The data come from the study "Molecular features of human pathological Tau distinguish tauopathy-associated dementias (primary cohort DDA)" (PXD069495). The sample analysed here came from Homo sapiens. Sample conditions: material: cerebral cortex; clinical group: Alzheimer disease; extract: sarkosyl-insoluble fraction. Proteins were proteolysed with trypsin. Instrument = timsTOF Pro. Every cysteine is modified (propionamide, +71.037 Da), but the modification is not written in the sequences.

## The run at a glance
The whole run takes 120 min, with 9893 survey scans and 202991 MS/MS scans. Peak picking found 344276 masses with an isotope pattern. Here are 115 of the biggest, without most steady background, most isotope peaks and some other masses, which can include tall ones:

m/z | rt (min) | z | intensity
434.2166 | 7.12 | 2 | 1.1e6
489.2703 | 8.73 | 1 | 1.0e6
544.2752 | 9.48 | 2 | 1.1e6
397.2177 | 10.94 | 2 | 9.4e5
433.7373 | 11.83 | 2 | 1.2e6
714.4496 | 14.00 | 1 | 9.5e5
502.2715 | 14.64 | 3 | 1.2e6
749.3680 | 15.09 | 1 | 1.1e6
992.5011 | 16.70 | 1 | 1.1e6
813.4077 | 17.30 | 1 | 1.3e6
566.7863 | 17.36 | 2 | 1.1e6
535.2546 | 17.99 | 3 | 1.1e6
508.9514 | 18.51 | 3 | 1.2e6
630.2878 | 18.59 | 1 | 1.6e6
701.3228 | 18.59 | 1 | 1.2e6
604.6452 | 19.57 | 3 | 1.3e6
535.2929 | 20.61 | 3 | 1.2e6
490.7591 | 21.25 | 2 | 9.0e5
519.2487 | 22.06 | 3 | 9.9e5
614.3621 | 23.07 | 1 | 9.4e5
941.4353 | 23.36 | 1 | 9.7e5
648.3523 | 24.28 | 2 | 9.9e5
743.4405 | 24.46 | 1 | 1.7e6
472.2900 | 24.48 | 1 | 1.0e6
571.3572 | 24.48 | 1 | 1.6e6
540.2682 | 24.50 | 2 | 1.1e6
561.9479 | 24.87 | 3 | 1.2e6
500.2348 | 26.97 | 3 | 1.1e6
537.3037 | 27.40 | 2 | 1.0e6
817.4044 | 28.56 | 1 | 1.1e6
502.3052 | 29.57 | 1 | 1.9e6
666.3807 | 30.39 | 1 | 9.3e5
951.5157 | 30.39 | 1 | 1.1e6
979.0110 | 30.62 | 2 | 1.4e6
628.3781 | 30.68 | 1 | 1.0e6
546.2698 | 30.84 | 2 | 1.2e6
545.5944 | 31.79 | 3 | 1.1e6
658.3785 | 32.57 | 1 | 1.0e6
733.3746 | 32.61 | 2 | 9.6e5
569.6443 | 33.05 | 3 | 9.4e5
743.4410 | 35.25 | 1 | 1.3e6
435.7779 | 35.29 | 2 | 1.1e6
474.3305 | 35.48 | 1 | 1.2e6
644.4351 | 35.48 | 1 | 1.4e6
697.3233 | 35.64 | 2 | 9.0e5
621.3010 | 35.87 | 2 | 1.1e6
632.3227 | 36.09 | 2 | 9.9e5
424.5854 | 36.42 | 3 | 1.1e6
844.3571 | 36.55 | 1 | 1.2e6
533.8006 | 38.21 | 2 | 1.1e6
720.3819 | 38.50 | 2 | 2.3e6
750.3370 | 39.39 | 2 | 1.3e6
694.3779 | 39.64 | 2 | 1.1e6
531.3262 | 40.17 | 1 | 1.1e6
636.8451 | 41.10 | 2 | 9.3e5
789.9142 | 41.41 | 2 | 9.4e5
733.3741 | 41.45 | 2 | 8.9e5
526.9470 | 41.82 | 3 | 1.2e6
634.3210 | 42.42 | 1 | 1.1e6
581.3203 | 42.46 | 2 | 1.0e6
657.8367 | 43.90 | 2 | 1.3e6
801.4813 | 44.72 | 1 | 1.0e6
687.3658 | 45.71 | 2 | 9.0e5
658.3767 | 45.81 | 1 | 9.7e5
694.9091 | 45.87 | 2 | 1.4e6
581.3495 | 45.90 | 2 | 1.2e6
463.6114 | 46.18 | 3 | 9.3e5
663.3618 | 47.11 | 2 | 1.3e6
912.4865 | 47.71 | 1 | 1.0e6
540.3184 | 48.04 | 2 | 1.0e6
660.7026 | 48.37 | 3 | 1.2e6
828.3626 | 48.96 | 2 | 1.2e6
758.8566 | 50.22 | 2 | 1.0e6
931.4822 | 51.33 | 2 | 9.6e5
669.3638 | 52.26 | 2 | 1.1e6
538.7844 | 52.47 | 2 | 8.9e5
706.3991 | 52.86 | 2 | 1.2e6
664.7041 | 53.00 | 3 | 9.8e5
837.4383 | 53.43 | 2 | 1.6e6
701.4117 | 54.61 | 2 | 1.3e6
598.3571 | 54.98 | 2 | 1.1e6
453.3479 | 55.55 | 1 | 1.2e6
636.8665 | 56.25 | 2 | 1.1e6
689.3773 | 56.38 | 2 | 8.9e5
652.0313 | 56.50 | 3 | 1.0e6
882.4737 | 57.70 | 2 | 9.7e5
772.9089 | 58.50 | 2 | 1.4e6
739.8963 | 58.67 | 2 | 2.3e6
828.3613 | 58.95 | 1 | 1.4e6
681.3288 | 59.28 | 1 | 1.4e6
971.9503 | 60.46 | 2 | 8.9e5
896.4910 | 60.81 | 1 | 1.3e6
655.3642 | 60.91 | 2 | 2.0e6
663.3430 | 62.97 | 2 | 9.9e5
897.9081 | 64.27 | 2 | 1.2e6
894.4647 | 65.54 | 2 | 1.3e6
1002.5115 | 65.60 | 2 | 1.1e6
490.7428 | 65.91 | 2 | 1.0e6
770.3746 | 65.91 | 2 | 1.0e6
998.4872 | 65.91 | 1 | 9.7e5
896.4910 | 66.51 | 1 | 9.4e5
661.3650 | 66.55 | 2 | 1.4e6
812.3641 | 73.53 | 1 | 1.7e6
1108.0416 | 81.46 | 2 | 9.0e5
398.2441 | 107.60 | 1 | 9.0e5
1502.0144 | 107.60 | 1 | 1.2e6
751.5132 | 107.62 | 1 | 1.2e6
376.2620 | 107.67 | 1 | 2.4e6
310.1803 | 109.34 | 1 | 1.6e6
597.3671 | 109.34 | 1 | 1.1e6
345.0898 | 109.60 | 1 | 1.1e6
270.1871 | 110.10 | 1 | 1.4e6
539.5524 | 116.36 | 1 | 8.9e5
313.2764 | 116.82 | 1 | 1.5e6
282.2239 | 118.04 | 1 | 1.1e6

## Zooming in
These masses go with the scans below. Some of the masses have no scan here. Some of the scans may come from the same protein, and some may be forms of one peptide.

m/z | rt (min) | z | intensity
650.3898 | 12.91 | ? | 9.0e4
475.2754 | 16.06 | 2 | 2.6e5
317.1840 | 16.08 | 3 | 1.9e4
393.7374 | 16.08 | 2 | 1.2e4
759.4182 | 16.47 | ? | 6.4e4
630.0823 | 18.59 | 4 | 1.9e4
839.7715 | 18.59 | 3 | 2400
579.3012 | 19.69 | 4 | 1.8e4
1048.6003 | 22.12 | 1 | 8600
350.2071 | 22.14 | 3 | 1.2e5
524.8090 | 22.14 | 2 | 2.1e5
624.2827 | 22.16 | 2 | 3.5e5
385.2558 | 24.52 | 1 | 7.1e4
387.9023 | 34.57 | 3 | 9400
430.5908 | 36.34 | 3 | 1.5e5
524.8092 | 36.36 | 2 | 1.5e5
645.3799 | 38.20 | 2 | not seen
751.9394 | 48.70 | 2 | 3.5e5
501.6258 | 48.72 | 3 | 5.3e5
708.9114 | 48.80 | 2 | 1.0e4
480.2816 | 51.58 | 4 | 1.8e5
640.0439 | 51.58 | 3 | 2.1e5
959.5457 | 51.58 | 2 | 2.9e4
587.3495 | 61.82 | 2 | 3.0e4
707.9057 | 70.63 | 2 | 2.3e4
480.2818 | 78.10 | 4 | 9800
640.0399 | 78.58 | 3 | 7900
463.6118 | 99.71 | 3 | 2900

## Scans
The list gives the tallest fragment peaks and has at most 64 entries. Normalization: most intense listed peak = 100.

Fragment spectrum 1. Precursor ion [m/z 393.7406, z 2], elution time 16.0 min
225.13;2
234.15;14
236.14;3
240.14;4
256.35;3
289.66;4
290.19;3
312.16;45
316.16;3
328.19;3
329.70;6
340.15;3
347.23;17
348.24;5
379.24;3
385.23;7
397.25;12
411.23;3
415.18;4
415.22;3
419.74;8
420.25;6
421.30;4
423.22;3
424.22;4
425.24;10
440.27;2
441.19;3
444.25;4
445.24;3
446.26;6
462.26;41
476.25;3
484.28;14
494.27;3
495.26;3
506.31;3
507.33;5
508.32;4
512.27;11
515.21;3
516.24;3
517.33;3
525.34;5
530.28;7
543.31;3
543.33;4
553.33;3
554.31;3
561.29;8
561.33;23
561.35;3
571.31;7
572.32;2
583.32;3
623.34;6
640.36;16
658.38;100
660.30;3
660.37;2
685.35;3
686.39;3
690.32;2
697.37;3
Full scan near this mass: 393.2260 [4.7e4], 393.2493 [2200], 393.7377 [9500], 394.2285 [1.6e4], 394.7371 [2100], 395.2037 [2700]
Peak annotations: 234.15 = y2, 312.16 = internal PVD, 328.19 = internal VDL, 329.70 = y6++, 347.23 = y3, 385.23 = prec-NH3++, 415.22 = internal VDLS, 423.22 = b4-NH3, 425.24 = internal PVDL, 444.25 = y4-H2O, 445.24 = y4-NH3, 462.26 = y4, 512.27 = internal PVDLS, 543.31 = y5-H2O, 553.33 = b5, 561.33 = y5, 623.34 = b6-NH3, 640.36 = b6, 658.38 = y6
Call: KPVDLSK
Certainty: 99%
Close rivals: none found
From: Microtubule-associated protein tau (MAPT, P10636)

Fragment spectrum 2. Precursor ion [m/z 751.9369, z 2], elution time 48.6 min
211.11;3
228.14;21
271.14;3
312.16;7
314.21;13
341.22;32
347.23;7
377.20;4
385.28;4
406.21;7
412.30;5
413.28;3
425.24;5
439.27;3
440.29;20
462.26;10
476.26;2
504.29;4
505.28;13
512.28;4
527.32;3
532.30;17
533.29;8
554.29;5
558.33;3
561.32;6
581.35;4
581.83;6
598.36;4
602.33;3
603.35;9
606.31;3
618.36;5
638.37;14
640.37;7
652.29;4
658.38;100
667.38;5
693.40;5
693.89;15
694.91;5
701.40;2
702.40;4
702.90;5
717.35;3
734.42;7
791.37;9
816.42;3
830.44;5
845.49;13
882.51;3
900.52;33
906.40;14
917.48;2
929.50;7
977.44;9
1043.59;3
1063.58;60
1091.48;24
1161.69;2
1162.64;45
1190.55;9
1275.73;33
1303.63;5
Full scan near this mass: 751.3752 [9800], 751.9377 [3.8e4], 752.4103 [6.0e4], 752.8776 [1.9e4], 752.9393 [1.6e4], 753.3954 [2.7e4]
Relative to scan 1, this peptide measures about 716.39 Da heavier. The peaks in common include that scan's y3, y4, y5 and y6.
Peak annotations: 211.11 = b2-NH3, 228.14 = b2, 312.16 = internal PVD, 341.22 = b3, 347.23 = y3, 406.21 = internal YK[GG], 412.30 = a4, 425.24 = internal PVDL, 439.27 = internal K[GG]PV, 440.29 = b4, 462.26 = y4, 504.29 = internal QIVY, 505.28 = internal VYK[GG], 512.28 = internal PVDLS, 532.30 = y8++, 554.29 = internal K[GG]PVD, 561.32 = y5, 581.83 = y9++, 602.33 = internal VYK[GG]P, 603.35 = b5, 618.36 = internal IVYK[GG], 638.37 = y10++, 640.37 = y6-H2O, 658.38 = y6, 693.40 = y11-H2O++, 693.89 = y11-NH3++, 702.40 = y11++, 702.90 = y11++ 13C, 845.49 = b6, 882.51 = y7-H2O, 900.52 = y7, 1063.58 = y8, 1162.64 = y9, 1275.73 = y10
Call: VQIVYK[GG]PVDLSK
Certainty: 90%
Close rivals: none found
From: Microtubule-associated protein tau (MAPT, P10636)

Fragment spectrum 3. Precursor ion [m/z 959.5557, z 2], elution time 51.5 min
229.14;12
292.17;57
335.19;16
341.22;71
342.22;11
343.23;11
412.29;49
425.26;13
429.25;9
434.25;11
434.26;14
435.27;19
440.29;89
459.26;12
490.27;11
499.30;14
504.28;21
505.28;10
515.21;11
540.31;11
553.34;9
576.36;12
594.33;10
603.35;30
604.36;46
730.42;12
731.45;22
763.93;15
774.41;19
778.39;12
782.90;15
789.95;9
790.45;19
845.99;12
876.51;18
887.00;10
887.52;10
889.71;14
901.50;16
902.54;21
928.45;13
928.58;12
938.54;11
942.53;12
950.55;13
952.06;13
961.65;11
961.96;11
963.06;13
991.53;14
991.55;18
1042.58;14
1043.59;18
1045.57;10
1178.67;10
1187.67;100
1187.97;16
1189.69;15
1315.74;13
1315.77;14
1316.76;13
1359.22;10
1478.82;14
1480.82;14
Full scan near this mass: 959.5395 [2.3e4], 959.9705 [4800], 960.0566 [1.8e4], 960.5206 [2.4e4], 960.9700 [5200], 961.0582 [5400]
Compared with scan 2, this peptide measures about 415.24 Da heavier. Recurring here: scan 2's b3, b4 and b5. Moved by the same mass, divided by the ion's charge: that scan's y7 to 1315.74 (y11 here), y8 to 1478.82 (y12 here), y10++ to 845.99 (y14++ here).
Peak annotations: 335.19 = y3, 341.22 = b3, 412.29 = a4, 434.26 = y4, 440.29 = b4, 504.28 = internal QIVY, 594.33 = y10++, 603.35 = b5, 731.45 = b6, 845.99 = y14++, 876.51 = y7, 901.50 = y15-NH3++, 950.55 = prec-H2O++, 991.53 = y8, 1042.58 = b9, 1043.59 = b9 13C, 1187.67 = y10, 1315.74 = y11, 1316.76 = y11 13C, 1478.82 = y12
Call: VQIVYKPVDLSK[Glutaryl]VTSK
Certainty: 85%
Close rivals: none found
From: Microtubule-associated protein tau (MAPT, P10636)

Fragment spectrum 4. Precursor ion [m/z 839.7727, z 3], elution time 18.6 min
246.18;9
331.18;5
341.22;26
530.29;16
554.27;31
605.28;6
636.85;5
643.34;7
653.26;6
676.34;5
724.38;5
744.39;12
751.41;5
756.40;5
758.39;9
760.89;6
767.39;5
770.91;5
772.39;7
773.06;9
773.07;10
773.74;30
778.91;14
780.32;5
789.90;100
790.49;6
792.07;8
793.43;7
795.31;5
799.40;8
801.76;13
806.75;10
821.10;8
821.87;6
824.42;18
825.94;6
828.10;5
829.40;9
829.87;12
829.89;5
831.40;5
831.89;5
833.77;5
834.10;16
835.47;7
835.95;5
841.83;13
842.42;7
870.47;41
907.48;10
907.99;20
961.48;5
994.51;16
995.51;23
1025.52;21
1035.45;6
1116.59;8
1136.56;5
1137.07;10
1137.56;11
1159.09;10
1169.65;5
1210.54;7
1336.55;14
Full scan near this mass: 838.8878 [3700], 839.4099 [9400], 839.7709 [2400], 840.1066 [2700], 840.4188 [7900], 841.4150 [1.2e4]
Peak annotations: 246.18 = y2, 530.29 = b4, 636.85 = y12++, 756.40 = y8-NH3, 778.91 = y15++, 806.75 = y22+++, 824.42 = b14++, 833.77 = prec-H2O+++, 834.10 = prec-NH3+++, 835.47 = y16++, 870.47 = y9, 907.48 = y18++, 907.99 = y18++ 13C, 961.48 = b8, 994.51 = y19++, 1136.56 = b21++, 1137.07 = b21++ 13C, 1159.09 = y21++
Call: VTSK[GG]CGSLGNIHHKPGGGQVEVK
Certainty: 40%
Close rivals: none found
From: Microtubule-associated protein tau (MAPT, P10636), if the peptide is right

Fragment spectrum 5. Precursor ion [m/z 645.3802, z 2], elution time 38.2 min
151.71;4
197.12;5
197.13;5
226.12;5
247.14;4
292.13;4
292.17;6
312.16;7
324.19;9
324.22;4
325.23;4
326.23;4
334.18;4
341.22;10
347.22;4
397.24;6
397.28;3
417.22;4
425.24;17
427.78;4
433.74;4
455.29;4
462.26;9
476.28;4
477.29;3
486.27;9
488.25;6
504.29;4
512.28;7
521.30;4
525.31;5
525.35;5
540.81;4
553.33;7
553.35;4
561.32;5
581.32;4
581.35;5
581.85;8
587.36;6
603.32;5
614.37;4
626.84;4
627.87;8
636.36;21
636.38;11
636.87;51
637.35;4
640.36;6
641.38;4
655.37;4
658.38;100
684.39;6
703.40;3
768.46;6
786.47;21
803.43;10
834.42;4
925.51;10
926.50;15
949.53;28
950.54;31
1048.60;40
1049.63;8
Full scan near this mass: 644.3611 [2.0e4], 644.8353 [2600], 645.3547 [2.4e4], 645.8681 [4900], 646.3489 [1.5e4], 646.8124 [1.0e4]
Relative to scan 1, this peptide measures about 503.28 Da heavier. Shared peaks include that scan's y3, y4, y5 and y6.
Peak annotations: 292.17 = internal YK, 324.19 = b3-NH3, 341.22 = b3, 347.22 = y3, 425.24 = internal PVDL, 462.26 = y4, 486.27 = b4-H2O, 504.29 = b4, 561.32 = y5, 581.35 = y10++, 614.37 = b5-H2O, 636.36 = prec-H2O++, 636.87 = prec-NH3++, 640.36 = y6-H2O, 658.38 = y6, 768.46 = y7-H2O, 786.47 = y7, 925.51 = b8-H2O, 926.50 = b8-NH3, 949.53 = y8, 950.54 = y8 13C, 1048.60 = y9
Call: QIVYKPVDLSK
Certainty: 99%
Close rivals: none found
From: Microtubule-associated protein tau (MAPT, P10636)

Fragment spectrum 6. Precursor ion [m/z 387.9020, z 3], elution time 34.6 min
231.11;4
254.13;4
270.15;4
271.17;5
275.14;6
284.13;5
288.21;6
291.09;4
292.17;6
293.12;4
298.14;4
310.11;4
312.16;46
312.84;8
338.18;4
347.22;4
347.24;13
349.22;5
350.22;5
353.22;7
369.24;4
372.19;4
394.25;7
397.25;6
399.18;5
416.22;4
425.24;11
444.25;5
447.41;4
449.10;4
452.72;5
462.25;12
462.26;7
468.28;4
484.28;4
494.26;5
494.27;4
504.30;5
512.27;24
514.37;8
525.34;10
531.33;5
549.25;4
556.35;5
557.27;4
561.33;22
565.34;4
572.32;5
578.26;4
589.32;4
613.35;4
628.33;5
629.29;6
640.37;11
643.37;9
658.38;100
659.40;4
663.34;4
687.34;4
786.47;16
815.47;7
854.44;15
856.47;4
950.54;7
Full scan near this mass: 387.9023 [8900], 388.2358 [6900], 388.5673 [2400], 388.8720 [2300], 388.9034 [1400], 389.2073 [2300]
Relative to scan 5, this peptide measures about 128.06 Da lighter. Shared peaks include scan 5's y4, y5, y6 and y7.
Peak annotations: 312.16 = internal PVD, 347.24 = y3, 425.24 = internal PVDL, 444.25 = y4-H2O, 462.25 = y4, 512.27 = internal PVDLS, 561.33 = y5, 640.37 = y6-H2O, 658.38 = y6, 786.47 = y7, 815.47 = b7
Call: IVYKPVDLSK
Certainty: 99%
Close rivals: none found
From: Microtubule-associated protein tau (MAPT, P10636)

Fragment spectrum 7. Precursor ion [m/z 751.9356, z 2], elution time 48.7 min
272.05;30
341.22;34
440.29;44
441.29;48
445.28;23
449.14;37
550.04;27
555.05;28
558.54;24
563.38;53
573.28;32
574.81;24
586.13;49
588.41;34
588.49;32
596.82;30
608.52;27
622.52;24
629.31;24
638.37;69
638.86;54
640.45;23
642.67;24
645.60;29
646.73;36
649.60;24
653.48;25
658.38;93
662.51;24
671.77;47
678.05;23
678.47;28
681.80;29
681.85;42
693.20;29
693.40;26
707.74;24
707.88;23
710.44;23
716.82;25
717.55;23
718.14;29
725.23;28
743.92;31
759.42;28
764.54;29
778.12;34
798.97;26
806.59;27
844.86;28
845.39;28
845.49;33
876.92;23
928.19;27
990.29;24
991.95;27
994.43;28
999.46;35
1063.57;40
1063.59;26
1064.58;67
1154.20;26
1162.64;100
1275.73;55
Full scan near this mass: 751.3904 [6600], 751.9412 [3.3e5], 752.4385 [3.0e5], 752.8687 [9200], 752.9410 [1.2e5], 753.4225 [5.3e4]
Peak annotations: 341.22 = b3, 440.29 = b4, 638.37 = y10++, 658.38 = y6, 693.40 = y11-H2O++, 845.49 = b6, 1063.57 = y8, 1162.64 = y9, 1275.73 = y10
Call: VQIVYK[GG]PVDLSK
Certainty: 40%
Close rivals: none found
From: Microtubule-associated protein tau (MAPT, P10636), if the peptide is right

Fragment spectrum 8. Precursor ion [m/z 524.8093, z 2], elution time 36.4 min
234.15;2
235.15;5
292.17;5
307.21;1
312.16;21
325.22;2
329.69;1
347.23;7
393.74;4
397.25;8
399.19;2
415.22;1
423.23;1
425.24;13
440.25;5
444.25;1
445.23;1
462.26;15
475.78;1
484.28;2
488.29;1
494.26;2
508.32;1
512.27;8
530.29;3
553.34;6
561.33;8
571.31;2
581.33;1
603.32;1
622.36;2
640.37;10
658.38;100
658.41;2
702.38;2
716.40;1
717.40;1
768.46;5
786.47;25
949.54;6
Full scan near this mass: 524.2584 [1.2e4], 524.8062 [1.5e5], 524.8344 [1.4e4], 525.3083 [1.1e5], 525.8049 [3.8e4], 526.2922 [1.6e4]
Against scan 6, this peptide measures about 113.08 Da lighter. Recurring here: scan 6's y3, y4, y5, y6 and y7. Shifted by that mass: that scan's b7 to 702.38 (b6 here).
Peak annotations: 234.15 = y2, 235.15 = a2, 292.17 = internal YK, 312.16 = internal PVD, 325.22 = internal KPV, 329.69 = y6++, 347.23 = y3, 393.74 = y7++, 415.22 = internal VDLS, 425.24 = internal PVDL, 440.25 = internal KPVD, 444.25 = y4-H2O, 445.23 = y4-NH3, 462.26 = y4, 488.29 = b4, 512.27 = internal PVDLS, 561.33 = y5, 640.37 = y6-H2O, 658.38 = y6, 702.38 = b6, 768.46 = y7-H2O, 786.47 = y7, 949.54 = y8
Call: VYKPVDLSK
Certainty: 99%
Close rivals: none found
From: Microtubule-associated protein tau (MAPT, P10636)

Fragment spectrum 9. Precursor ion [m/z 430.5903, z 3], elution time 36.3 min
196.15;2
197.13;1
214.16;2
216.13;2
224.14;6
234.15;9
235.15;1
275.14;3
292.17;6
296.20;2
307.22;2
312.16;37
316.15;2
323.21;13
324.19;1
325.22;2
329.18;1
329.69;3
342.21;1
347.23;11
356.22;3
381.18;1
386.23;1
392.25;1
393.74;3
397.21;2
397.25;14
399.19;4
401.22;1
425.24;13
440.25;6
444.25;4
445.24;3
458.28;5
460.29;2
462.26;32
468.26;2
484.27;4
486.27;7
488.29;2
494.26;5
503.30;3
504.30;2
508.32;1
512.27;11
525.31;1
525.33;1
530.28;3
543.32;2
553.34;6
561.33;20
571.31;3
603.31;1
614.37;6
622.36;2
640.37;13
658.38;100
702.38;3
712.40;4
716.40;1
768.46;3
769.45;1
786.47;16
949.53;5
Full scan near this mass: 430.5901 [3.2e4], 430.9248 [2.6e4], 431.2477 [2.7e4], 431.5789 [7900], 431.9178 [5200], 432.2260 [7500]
The same neutral mass as scan 5, in a different charge state, but 2 min earlier. The peaks in common include scan 5's y3, y4, y5, y6, y7 and y8.
Peak annotations: 197.13 = internal PV, 214.16 = a2, 216.13 = y2-H2O, 224.14 = b2-H2O, 234.15 = y2, 292.17 = internal YK, 312.16 = internal PVD, 316.15 = internal DLS, 323.21 = b3-H2O, 324.19 = b3-NH3, 325.22 = internal KPV, 329.69 = y6++, 347.23 = y3, 356.22 = b6-H2O++, 393.74 = y7++, 425.24 = internal PVDL, 440.25 = internal KPVD, 444.25 = y4-H2O, 462.26 = y4, 486.27 = b4-H2O, 488.29 = internal VYKP, 512.27 = internal PVDLS, 543.32 = y5-H2O, 561.33 = y5, 614.37 = b5-H2O, 640.37 = y6-H2O, 658.38 = y6, 712.40 = b6-NH3, 768.46 = y7-H2O, 769.45 = y7-NH3, 786.47 = y7, 949.53 = y8
Call: QIVYKPVDLSK
Certainty: 99%
Close rivals: none found
From: Microtubule-associated protein tau (MAPT, P10636)

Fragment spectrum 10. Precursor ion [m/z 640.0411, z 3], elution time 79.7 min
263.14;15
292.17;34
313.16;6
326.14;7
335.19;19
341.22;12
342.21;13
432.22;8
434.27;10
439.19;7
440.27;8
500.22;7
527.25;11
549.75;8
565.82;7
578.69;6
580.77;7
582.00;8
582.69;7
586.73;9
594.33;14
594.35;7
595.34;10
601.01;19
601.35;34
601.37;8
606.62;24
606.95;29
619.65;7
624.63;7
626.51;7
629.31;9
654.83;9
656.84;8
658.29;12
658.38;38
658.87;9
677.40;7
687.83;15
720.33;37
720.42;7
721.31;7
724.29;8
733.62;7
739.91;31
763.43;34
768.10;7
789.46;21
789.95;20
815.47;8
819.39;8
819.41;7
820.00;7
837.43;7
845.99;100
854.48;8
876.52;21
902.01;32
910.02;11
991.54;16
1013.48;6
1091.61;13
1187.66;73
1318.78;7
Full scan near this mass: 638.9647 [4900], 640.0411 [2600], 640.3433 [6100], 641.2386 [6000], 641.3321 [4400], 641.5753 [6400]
Against scan 2, the neutral mass is about 415.24 Da heavier. The peaks in common include scan 2's b3. Shifted by that mass, divided by the ion's charge: that scan's y8++ to 739.91 (y12++ here), y9++ to 789.46 (y13++ here), y10++ to 845.99 (y14++ here), y11++ to 910.02 (y15++ here).
Peak annotations: 263.14 = internal VY, 292.17 = internal YK, 335.19 = y3, 341.22 = b3, 342.21 = internal K[GG]V, 434.27 = y4, 594.33 = y10++, 658.38 = y11++, 739.91 = y12++, 763.43 = y6, 789.46 = y13++, 845.99 = y14++, 876.52 = y7, 910.02 = y15++, 991.54 = y8, 1187.66 = y10
Call: VQIVYKPVDLSK[GG]VTSK
Certainty: 80%
Close rivals: none found
From: Microtubule-associated protein tau (MAPT, P10636), if the peptide is right

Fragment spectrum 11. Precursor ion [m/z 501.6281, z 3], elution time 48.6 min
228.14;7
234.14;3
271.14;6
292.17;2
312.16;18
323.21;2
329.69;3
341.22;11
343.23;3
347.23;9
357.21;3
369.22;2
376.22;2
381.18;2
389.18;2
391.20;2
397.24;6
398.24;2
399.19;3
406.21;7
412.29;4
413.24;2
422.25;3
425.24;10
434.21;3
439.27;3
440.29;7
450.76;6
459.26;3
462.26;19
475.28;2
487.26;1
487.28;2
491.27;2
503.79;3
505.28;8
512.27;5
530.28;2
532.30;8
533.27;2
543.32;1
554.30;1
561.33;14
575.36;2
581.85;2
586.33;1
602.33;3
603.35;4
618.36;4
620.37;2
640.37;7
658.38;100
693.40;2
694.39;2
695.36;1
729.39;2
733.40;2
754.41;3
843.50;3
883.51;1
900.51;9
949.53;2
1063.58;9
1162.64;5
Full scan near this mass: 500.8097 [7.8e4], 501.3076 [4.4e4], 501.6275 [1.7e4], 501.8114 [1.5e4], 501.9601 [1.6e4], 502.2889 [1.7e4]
The same neutral mass as scan 2, in a different charge state and at about the same time. The peaks in common include that scan's y3, y4, y5, y6, y7, y8, y8++ and y9.
Peak annotations: 228.14 = b2, 234.14 = y2, 312.16 = internal PVD, 323.21 = b3-H2O, 329.69 = y6++, 341.22 = b3, 347.23 = y3, 376.22 = internal IVY, 406.21 = internal YK[GG], 412.29 = a4, 425.24 = internal PVDL, 439.27 = internal K[GG]PV, 440.29 = b4, 450.76 = y7++, 462.26 = y4, 505.28 = internal VYK[GG], 512.27 = internal PVDLS, 532.30 = y8++, 554.30 = internal K[GG]PVD, 561.33 = y5, 575.36 = a5, 586.33 = b5-NH3, 602.33 = internal VYK[GG]P, 603.35 = b5, 640.37 = y6-H2O, 658.38 = y6, 693.40 = y11-H2O++, 900.51 = y7, 1063.58 = y8, 1162.64 = y9
Call: VQIVYK[GG]PVDLSK
Certainty: 90%
Close rivals: none found
From: Microtubule-associated protein tau (MAPT, P10636)

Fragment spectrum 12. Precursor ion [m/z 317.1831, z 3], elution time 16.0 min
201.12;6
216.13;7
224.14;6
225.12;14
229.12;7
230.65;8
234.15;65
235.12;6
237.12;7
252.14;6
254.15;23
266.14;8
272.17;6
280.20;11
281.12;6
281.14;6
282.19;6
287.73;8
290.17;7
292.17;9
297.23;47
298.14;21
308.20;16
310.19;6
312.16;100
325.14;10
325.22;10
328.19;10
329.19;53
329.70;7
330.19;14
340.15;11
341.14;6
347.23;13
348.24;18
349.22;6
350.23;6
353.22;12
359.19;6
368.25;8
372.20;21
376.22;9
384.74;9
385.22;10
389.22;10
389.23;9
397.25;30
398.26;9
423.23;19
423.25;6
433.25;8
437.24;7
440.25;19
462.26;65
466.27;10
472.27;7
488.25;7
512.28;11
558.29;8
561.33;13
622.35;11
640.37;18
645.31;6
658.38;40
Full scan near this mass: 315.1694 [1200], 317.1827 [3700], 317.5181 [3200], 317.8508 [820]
Relative to scan 8, this peptide measures about 99.08 Da lighter. Recurring here: that scan's y2, y3, y4, y5, y6 and y6++. Shifted by that mass: scan 8's b4 to 389.22 (b3 here).
Peak annotations: 216.13 = y2-H2O, 234.15 = y2, 292.17 = b2, 312.16 = internal PVD, 325.22 = internal KPV, 328.19 = internal VDL, 329.70 = y6++, 347.23 = y3, 372.20 = b3-NH3, 384.74 = y7-H2O++, 385.22 = y7-NH3++, 389.22 = b3, 440.25 = internal KPVD, 462.26 = y4, 512.28 = internal PVDLS, 561.33 = y5, 640.37 = y6-H2O, 658.38 = y6
Call: YKPVDLSK
Certainty: 98%
Close rivals: none found
From: Microtubule-associated protein tau (MAPT, P10636)

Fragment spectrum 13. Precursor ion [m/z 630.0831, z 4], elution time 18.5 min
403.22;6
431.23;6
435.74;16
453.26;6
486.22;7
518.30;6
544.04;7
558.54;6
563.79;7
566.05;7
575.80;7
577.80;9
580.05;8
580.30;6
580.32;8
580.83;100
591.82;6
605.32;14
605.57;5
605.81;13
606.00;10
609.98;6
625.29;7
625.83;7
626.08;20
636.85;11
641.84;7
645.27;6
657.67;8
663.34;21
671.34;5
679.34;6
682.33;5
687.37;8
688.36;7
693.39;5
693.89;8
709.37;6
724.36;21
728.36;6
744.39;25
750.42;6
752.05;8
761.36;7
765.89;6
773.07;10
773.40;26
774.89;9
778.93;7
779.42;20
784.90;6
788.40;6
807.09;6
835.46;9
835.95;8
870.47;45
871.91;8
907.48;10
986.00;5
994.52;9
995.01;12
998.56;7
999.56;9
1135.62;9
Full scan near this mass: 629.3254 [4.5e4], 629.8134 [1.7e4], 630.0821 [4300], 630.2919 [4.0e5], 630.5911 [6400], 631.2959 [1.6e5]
Peak annotations: 403.22 = internal HHK, 435.74 = y9++, 580.05 = y21++++, 580.30 = y21++++ 13C, 605.32 = y18+++, 625.83 = prec-NH3++++, 636.85 = y12++, 663.34 = y19+++, 693.39 = y13++, 693.89 = y13++ 13C, 750.42 = y14++, 761.36 = b6, 773.07 = y21+++, 773.40 = y21+++ 13C, 778.93 = y15++, 835.46 = y16++, 870.47 = y9, 907.48 = y18++, 986.00 = y19-NH3++, 994.52 = y19++, 998.56 = y10, 1135.62 = y11
Call: VTSK[GG]CGSLGNIHHKPGGGQVEVK
Certainty: 85%
Close rivals: none found
From: Microtubule-associated protein tau (MAPT, P10636)

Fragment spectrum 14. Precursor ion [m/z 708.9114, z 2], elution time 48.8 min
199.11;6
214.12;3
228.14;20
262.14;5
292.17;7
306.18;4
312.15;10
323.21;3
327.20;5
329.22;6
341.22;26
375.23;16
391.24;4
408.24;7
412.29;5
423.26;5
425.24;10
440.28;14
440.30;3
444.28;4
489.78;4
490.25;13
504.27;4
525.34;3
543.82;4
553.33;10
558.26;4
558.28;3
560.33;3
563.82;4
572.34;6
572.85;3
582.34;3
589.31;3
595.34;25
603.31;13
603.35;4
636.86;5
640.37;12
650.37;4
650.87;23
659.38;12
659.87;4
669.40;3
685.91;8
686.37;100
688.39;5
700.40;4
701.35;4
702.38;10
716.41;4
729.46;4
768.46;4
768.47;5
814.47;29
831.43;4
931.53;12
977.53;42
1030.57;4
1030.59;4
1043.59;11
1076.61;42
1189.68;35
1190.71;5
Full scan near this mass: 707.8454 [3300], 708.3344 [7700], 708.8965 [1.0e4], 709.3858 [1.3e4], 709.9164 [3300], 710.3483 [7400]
Compared with scan 2, this peptide measures about 86.05 Da lighter. The peaks in common include that scan's b2, b3, b4 and b5. Shifted by that mass, divided by the ion's charge: that scan's y7 to 814.47, y8 to 977.53, y9 to 1076.61, y10 to 1189.68, y10++ to 595.34.
Peak annotations: 228.14 = b2, 262.14 = y2, 292.17 = internal YK, 323.21 = b3-H2O, 341.22 = b3, 375.23 = y3, 423.26 = b4-NH3, 425.24 = internal PVDL, 440.28 = b4, 490.25 = y4, 589.31 = y5, 595.34 = y10++, 603.35 = b5, 650.37 = y11-H2O++, 650.87 = y11-NH3++, 659.38 = y11++, 686.37 = y6, 700.40 = prec-NH3++, 814.47 = y7, 977.53 = y8, 1076.61 = y9, 1189.68 = y10
Call: VQIVYKPVDLS[Formyl]K
Certainty: 90%
Close rivals: none found
From: Microtubule-associated protein tau (MAPT, P10636)

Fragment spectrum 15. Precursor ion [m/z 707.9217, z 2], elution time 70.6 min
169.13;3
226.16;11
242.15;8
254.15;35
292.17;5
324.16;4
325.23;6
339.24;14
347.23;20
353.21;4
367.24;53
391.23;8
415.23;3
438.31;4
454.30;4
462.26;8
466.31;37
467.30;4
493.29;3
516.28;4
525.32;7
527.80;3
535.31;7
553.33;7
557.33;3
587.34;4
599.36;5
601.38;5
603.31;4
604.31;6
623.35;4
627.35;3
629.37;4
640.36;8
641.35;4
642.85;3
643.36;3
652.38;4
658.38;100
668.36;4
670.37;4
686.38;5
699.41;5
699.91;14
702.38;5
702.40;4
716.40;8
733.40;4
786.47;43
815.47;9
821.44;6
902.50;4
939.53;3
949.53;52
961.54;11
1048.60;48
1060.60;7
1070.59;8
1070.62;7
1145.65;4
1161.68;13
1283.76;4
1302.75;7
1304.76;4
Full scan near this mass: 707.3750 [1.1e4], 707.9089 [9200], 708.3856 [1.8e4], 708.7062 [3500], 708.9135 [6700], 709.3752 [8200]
Relative to scan 2, this peptide measures about 88.03 Da lighter. Shared peaks include scan 2's y3, y4 and y6.
Peak annotations: 226.16 = a2, 242.15 = internal QI, 254.15 = b2, 292.17 = internal YK, 339.24 = a3, 347.23 = y3, 367.24 = b3, 391.23 = internal VYK, 438.31 = a4, 462.26 = y4, 466.31 = b4, 516.28 = y9-NH3++, 629.37 = b5, 640.36 = y6-H2O, 641.35 = y6-NH3, 658.38 = y6, 699.41 = prec-NH3++, 786.47 = y7, 949.53 = y8, 1048.60 = y9, 1161.68 = y10
Call: [Delta:H(2)C(2)]-VQIVYKPVDLSK
Certainty: 90%
Close rivals: none found
From: Microtubule-associated protein tau (MAPT, P10636)

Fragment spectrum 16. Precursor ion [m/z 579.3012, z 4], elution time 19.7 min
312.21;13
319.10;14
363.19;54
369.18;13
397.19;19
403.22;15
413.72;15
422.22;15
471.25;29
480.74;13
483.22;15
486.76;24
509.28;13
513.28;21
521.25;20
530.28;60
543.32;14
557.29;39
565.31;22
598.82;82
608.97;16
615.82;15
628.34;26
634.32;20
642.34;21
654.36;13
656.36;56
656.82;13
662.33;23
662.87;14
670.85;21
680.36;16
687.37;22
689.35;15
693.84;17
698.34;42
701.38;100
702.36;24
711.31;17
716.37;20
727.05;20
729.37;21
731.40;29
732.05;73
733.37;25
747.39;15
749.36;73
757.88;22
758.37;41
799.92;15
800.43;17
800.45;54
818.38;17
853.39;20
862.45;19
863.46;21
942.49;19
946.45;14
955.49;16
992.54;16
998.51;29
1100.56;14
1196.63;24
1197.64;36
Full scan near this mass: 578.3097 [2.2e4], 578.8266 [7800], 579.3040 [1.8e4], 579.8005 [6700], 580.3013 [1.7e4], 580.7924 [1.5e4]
Peak annotations: 319.10 = b3, 363.19 = y3, 403.22 = internal HHK, 422.22 = internal GNIH, 513.28 = y10-NH3++, 598.82 = y12++, 628.34 = y18+++, 654.36 = y13-NH3++, 656.82 = b13-NH3++, 662.87 = y13++, 680.36 = b20+++, 693.84 = b14++, 701.38 = y6, 731.40 = y14++, 749.36 = b15-NH3++, 757.88 = b15++, 799.92 = y15++, 800.43 = y15++ 13C, 800.45 = y7, 853.39 = b8, 1100.56 = b10-H2O, 1196.63 = y12
Call: CGSLGNIHHKPGGGQVE[Dehydrated]VKSEK
Certainty: 65%
Close rivals: CGSLGNIHHKPGGGQVEVKS[Dehydrated]EK [10%]; CGSLGNIHHKPGGGQVEVKSE[Dehydrated]K [10%]
From: Microtubule-associated protein tau (MAPT, P10636)

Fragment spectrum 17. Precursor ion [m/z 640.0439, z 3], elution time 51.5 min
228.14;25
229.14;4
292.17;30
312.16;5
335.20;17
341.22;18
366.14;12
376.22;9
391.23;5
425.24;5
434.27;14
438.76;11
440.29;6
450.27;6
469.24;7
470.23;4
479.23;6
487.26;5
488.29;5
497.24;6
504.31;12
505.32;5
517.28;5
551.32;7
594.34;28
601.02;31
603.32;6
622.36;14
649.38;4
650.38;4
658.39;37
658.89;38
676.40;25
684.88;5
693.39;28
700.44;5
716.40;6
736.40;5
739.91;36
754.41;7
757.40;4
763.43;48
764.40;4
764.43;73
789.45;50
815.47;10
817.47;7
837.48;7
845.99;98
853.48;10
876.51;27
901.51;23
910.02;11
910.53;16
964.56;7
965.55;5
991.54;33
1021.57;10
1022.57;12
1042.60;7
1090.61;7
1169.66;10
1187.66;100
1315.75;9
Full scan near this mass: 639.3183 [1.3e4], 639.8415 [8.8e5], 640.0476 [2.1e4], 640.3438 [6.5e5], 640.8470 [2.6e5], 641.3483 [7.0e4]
Relative to scan 11, this peptide measures about 415.25 Da heavier. The peaks in common include that scan's b2, b3 and b4. Shifted by that mass, divided by the ion's charge: scan 11's y7 to 1315.75 (y11 here), y7++ to 658.39 (y11++ here), y8++ to 739.91 (y12++ here).
Peak annotations: 228.14 = b2, 292.17 = internal YK, 312.16 = internal PVD, 335.20 = y3, 341.22 = b3, 376.22 = internal IVY, 391.23 = internal VYK, 425.24 = internal PVDL, 434.27 = y4, 438.76 = y7++, 440.29 = b4, 488.29 = internal VYKP, 594.34 = y10++, 649.38 = y11-H2O++, 658.39 = y11++, 658.89 = y11++ 13C, 676.40 = y5, 739.91 = y12++, 763.43 = y6, 789.45 = y13++, 837.48 = y14-NH3++, 845.99 = y14++, 876.51 = y7, 901.51 = y15-NH3++, 910.02 = y15++, 910.53 = b8-NH3, 991.54 = y8, 1042.60 = b9, 1090.61 = y9, 1169.66 = y10-H2O, 1187.66 = y10, 1315.75 = y11
Call: VQIVYKPVDLSK[GG]VTSK
Certainty: 90%
Close rivals: none found
From: Microtubule-associated protein tau (MAPT, P10636)

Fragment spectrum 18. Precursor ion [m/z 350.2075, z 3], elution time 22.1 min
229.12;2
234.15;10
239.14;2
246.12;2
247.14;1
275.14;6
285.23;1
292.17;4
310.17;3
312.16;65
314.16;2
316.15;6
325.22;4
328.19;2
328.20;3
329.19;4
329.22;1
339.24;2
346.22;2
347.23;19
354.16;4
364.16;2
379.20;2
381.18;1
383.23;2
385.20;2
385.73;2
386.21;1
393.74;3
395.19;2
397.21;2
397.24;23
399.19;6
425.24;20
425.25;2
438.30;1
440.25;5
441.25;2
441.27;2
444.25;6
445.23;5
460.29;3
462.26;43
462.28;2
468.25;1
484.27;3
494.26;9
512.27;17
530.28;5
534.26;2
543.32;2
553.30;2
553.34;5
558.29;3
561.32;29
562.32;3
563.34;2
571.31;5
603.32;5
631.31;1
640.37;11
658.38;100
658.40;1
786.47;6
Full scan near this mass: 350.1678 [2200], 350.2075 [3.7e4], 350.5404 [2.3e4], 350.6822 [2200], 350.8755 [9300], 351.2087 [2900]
Same neutral mass as scan 8, at another charge, but 14 min earlier. Recurring here: that scan's y2, y3, y4, y5, y6, y7 and y7++.
Peak annotations: 229.12 = internal DL, 234.15 = y2, 292.17 = internal YK, 312.16 = internal PVD, 316.15 = internal DLS, 325.22 = internal KPV, 328.19 = internal VDL, 329.22 = y3-H2O, 347.23 = y3, 393.74 = y7++, 425.24 = internal PVDL, 440.25 = internal KPVD, 444.25 = y4-H2O, 445.23 = y4-NH3, 462.26 = y4, 512.27 = internal PVDLS, 543.32 = y5-H2O, 561.32 = y5, 640.37 = y6-H2O, 658.38 = y6, 786.47 = y7
Call: VYKPVDLSK
Certainty: 99%
Close rivals: none found
From: Microtubule-associated protein tau (MAPT, P10636)

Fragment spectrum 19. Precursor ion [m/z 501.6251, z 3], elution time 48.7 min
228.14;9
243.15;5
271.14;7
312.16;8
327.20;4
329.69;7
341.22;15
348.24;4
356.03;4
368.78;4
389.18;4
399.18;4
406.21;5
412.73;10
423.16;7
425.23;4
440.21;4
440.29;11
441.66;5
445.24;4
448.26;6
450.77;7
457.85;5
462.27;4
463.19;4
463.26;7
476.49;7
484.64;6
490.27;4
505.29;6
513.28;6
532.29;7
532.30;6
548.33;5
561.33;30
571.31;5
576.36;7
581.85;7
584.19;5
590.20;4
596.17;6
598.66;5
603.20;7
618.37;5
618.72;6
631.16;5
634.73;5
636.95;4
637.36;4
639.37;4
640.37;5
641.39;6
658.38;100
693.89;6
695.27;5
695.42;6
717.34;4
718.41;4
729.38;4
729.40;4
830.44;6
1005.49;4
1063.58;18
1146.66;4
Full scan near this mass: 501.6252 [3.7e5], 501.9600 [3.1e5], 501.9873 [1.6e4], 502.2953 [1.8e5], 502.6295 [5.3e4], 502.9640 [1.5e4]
The same neutral mass as scan 2, at another charge and at about the same time. Shared peaks include that scan's b2, b3, b4, y5, y6, y8 and y8++.
Peak annotations: 228.14 = b2, 312.16 = internal PVD, 329.69 = y6++, 341.22 = b3, 440.29 = b4, 450.77 = y7++, 463.26 = b7-NH3++, 532.29 = y8++, 561.33 = y5, 618.37 = internal IVYK[GG], 640.37 = y6-H2O, 658.38 = y6, 693.89 = y11-NH3++, 1063.58 = y8
Call: VQIVYK[GG]PVDLSK
Certainty: 90%
Close rivals: none found
From: Microtubule-associated protein tau (MAPT, P10636)

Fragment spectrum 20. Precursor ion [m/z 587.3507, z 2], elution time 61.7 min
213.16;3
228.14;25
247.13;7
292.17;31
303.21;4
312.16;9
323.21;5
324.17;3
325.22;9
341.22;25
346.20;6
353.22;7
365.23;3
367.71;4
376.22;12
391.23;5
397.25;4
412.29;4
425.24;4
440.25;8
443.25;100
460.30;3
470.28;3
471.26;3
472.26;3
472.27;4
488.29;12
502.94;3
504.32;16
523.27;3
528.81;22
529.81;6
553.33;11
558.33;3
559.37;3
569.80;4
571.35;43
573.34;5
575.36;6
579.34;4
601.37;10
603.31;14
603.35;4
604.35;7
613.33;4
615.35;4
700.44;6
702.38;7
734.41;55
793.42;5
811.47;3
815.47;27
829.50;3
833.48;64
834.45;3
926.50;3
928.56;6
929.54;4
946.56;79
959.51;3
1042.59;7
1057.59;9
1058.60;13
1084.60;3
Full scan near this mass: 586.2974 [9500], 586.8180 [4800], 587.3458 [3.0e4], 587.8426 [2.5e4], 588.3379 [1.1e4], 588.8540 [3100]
Against scan 14, this peptide measures about 243.12 Da lighter. Shared peaks include that scan's b2, b3 and b5. Moved by the same mass: that scan's y4 to 247.13 (y2 here), y5 to 346.20 (y3 here), y6 to 443.25 (y4 here), y7 to 571.35 (y5 here), y8 to 734.41 (y6 here).
Peak annotations: 228.14 = b2, 247.13 = y2, 292.17 = internal YK, 312.16 = internal PVD, 323.21 = b3-H2O, 325.22 = internal KPV, 341.22 = b3, 346.20 = y3, 367.71 = y6++, 376.22 = internal IVY, 391.23 = internal VYK, 425.24 = y4-H2O, 440.25 = internal KPVD, 443.25 = y4, 488.29 = internal VYKP, 504.32 = internal IVYK, 528.81 = y9-H2O++, 553.33 = y5-H2O, 571.35 = y5, 575.36 = a5, 603.35 = b5, 734.41 = y6, 811.47 = b7-NH3, 815.47 = y7-H2O, 833.48 = y7, 928.56 = y8-H2O, 929.54 = y8-NH3, 946.56 = y8, 1042.59 = b9, 1057.59 = y9-NH3
Call: VQIVYKPVDL
Certainty: 99%
Close rivals: none found
From: Microtubule-associated protein tau (MAPT, P10636)

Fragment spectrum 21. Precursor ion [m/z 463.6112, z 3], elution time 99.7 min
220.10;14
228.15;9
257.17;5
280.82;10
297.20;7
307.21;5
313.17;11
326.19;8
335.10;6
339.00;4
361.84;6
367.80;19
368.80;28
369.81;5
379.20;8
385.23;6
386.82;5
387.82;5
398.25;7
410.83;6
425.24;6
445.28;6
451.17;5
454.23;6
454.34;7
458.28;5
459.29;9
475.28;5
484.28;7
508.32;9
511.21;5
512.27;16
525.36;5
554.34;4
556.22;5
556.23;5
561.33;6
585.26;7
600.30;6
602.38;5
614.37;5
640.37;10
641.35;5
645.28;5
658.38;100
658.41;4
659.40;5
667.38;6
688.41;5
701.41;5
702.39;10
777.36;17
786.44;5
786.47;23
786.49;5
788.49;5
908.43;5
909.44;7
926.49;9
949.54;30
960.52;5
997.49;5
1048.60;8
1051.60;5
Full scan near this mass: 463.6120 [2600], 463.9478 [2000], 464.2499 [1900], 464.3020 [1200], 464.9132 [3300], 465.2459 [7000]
Relative to scan 15, this peptide measures about 26.02 Da lighter. The peaks in common include that scan's y6, y7, y8 and y9.
Peak annotations: 385.23 = y7-NH3++, 425.24 = internal PVDL, 475.28 = y8++, 512.27 = internal PVDLS, 561.33 = y5, 640.37 = y6-H2O, 641.35 = y6-NH3, 658.38 = y6, 786.47 = y7, 949.54 = y8, 1048.60 = y9
Call: VQIVYKPVDLSK
Certainty: 90%
Close rivals: none found
From: Microtubule-associated protein tau (MAPT, P10636)

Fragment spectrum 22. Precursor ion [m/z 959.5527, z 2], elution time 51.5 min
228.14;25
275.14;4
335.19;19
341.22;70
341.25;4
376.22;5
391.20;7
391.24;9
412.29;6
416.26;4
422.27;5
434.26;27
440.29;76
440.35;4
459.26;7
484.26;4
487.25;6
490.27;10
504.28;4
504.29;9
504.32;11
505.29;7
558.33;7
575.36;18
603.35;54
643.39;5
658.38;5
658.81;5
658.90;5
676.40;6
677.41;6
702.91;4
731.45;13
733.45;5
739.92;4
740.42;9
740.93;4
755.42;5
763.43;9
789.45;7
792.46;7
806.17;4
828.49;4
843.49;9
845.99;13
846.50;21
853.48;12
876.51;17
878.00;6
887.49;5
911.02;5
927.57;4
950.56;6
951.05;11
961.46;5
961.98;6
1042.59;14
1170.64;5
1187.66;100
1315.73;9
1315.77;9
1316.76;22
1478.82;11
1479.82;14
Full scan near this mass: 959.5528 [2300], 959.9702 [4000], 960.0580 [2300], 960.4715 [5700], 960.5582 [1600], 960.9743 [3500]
The same precursor as scan 3 and at about the same time. Shared peaks include that scan's b9, y3, y4, y7, y10, y11, y12 and y14++.
Peak annotations: 228.14 = b2, 335.19 = y3, 341.22 = b3, 376.22 = internal IVY, 391.24 = internal VYK, 422.27 = b4-H2O, 434.26 = y4, 440.29 = b4, 487.25 = y8-H2O++, 504.32 = internal IVYK, 575.36 = a5, 603.35 = b5, 658.38 = y11++, 676.40 = y5, 731.45 = b6, 739.92 = y12++, 763.43 = y6, 789.45 = y13++, 792.46 = b13++, 828.49 = b7, 845.99 = y14++, 846.50 = y14++ 13C, 876.51 = y7, 878.00 = b15-NH3++, 927.57 = b8, 950.56 = prec-H2O++, 951.05 = prec-NH3++, 1042.59 = b9, 1170.64 = y10-NH3, 1187.66 = y10, 1315.73 = y11, 1478.82 = y12, 1479.82 = y12 13C
Call: VQIVYKPVDLSK[Glutaryl]VTSK
Certainty: 90%
Close rivals: none found
From: Microtubule-associated protein tau (MAPT, P10636)

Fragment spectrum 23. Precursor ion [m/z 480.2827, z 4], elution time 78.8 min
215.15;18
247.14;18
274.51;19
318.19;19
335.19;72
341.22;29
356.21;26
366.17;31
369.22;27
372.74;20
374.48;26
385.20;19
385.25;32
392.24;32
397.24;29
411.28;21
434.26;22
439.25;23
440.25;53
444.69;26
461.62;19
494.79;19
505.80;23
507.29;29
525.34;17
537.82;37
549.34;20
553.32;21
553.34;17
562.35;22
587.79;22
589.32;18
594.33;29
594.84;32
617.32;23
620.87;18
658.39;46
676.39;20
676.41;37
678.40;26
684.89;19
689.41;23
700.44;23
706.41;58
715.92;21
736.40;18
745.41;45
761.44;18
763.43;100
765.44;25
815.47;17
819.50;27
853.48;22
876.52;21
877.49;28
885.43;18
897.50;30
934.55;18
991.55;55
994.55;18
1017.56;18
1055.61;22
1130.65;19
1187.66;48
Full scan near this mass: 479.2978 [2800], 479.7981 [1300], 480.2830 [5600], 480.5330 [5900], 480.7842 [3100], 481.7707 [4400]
Same neutral mass as scan 17, at another charge, but 27 min later. Recurring here: scan 17's y4, y5, y6, y7, y8, y10, y10++ and y11++.
Peak annotations: 335.19 = y3, 341.22 = b3, 434.26 = y4, 439.25 = y11+++, 440.25 = internal KPVD, 594.33 = y10++, 594.84 = y10++ 13C, 658.39 = y11++, 676.41 = y5, 745.41 = y6-H2O, 763.43 = y6, 876.52 = y7, 877.49 = b15-H2O++, 991.55 = y8, 1187.66 = y10
Call: VQIVYKPVDLSK[GG]VTSK
Certainty: 85%
Close rivals: none found
From: Microtubule-associated protein tau (MAPT, P10636)

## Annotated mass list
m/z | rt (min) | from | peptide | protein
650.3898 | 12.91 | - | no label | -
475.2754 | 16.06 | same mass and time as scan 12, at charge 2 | YKPVDLSK | MAPT
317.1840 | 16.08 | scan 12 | YKPVDLSK | MAPT
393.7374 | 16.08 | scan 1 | KPVDLSK | MAPT
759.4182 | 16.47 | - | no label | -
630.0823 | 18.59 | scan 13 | VTSK[GG]CGSLGNIHHKPGGGQVEVK | MAPT
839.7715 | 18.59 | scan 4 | VTSK[GG]CGSLGNIHHKPGGGQVEVK (only a guess) | MAPT, if the peptide is right
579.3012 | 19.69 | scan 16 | CGSLGNIHHKPGGGQVE[Dehydrated]VKSEK (site uncertain) | MAPT
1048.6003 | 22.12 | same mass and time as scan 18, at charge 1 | VYKPVDLSK | MAPT
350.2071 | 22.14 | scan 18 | VYKPVDLSK | MAPT
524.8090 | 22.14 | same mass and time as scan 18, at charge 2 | VYKPVDLSK | MAPT
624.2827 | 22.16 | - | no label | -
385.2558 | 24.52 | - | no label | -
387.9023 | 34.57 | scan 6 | IVYKPVDLSK | MAPT
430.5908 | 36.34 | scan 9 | QIVYKPVDLSK | MAPT
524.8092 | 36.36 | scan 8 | VYKPVDLSK | MAPT
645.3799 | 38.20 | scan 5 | QIVYKPVDLSK | MAPT
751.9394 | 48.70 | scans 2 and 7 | VQIVYK[GG]PVDLSK | MAPT
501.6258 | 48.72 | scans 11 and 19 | VQIVYK[GG]PVDLSK | MAPT
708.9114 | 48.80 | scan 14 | VQIVYKPVDLS[Formyl]K | MAPT
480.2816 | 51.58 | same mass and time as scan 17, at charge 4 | VQIVYKPVDLSK[GG]VTSK | MAPT
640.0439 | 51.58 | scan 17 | VQIVYKPVDLSK[GG]VTSK | MAPT
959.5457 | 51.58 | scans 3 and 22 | VQIVYKPVDLSK[Glutaryl]VTSK | MAPT
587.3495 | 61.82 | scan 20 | VQIVYKPVDL | MAPT
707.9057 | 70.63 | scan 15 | [Delta:H(2)C(2)]-VQIVYKPVDLSK | MAPT
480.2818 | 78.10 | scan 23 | VQIVYKPVDLSK[GG]VTSK | MAPT
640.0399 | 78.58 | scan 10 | VQIVYKPVDLSK[GG]VTSK (uncertain) | MAPT, if the peptide is right
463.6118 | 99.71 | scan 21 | VQIVYKPVDLSK | MAPT

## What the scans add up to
- Scans 1, 2, 3, 5, 6, 8, 9, 11, 12, 13, 14, 15, 16, 17, 18, 19, 20, 21, 22 and 23: 10 peptides of Microtubule-associated protein tau (MAPT, P10636). These scans cover residues 623-660 of its 758 residues. Scans 4, 7 and 10 may belong here too.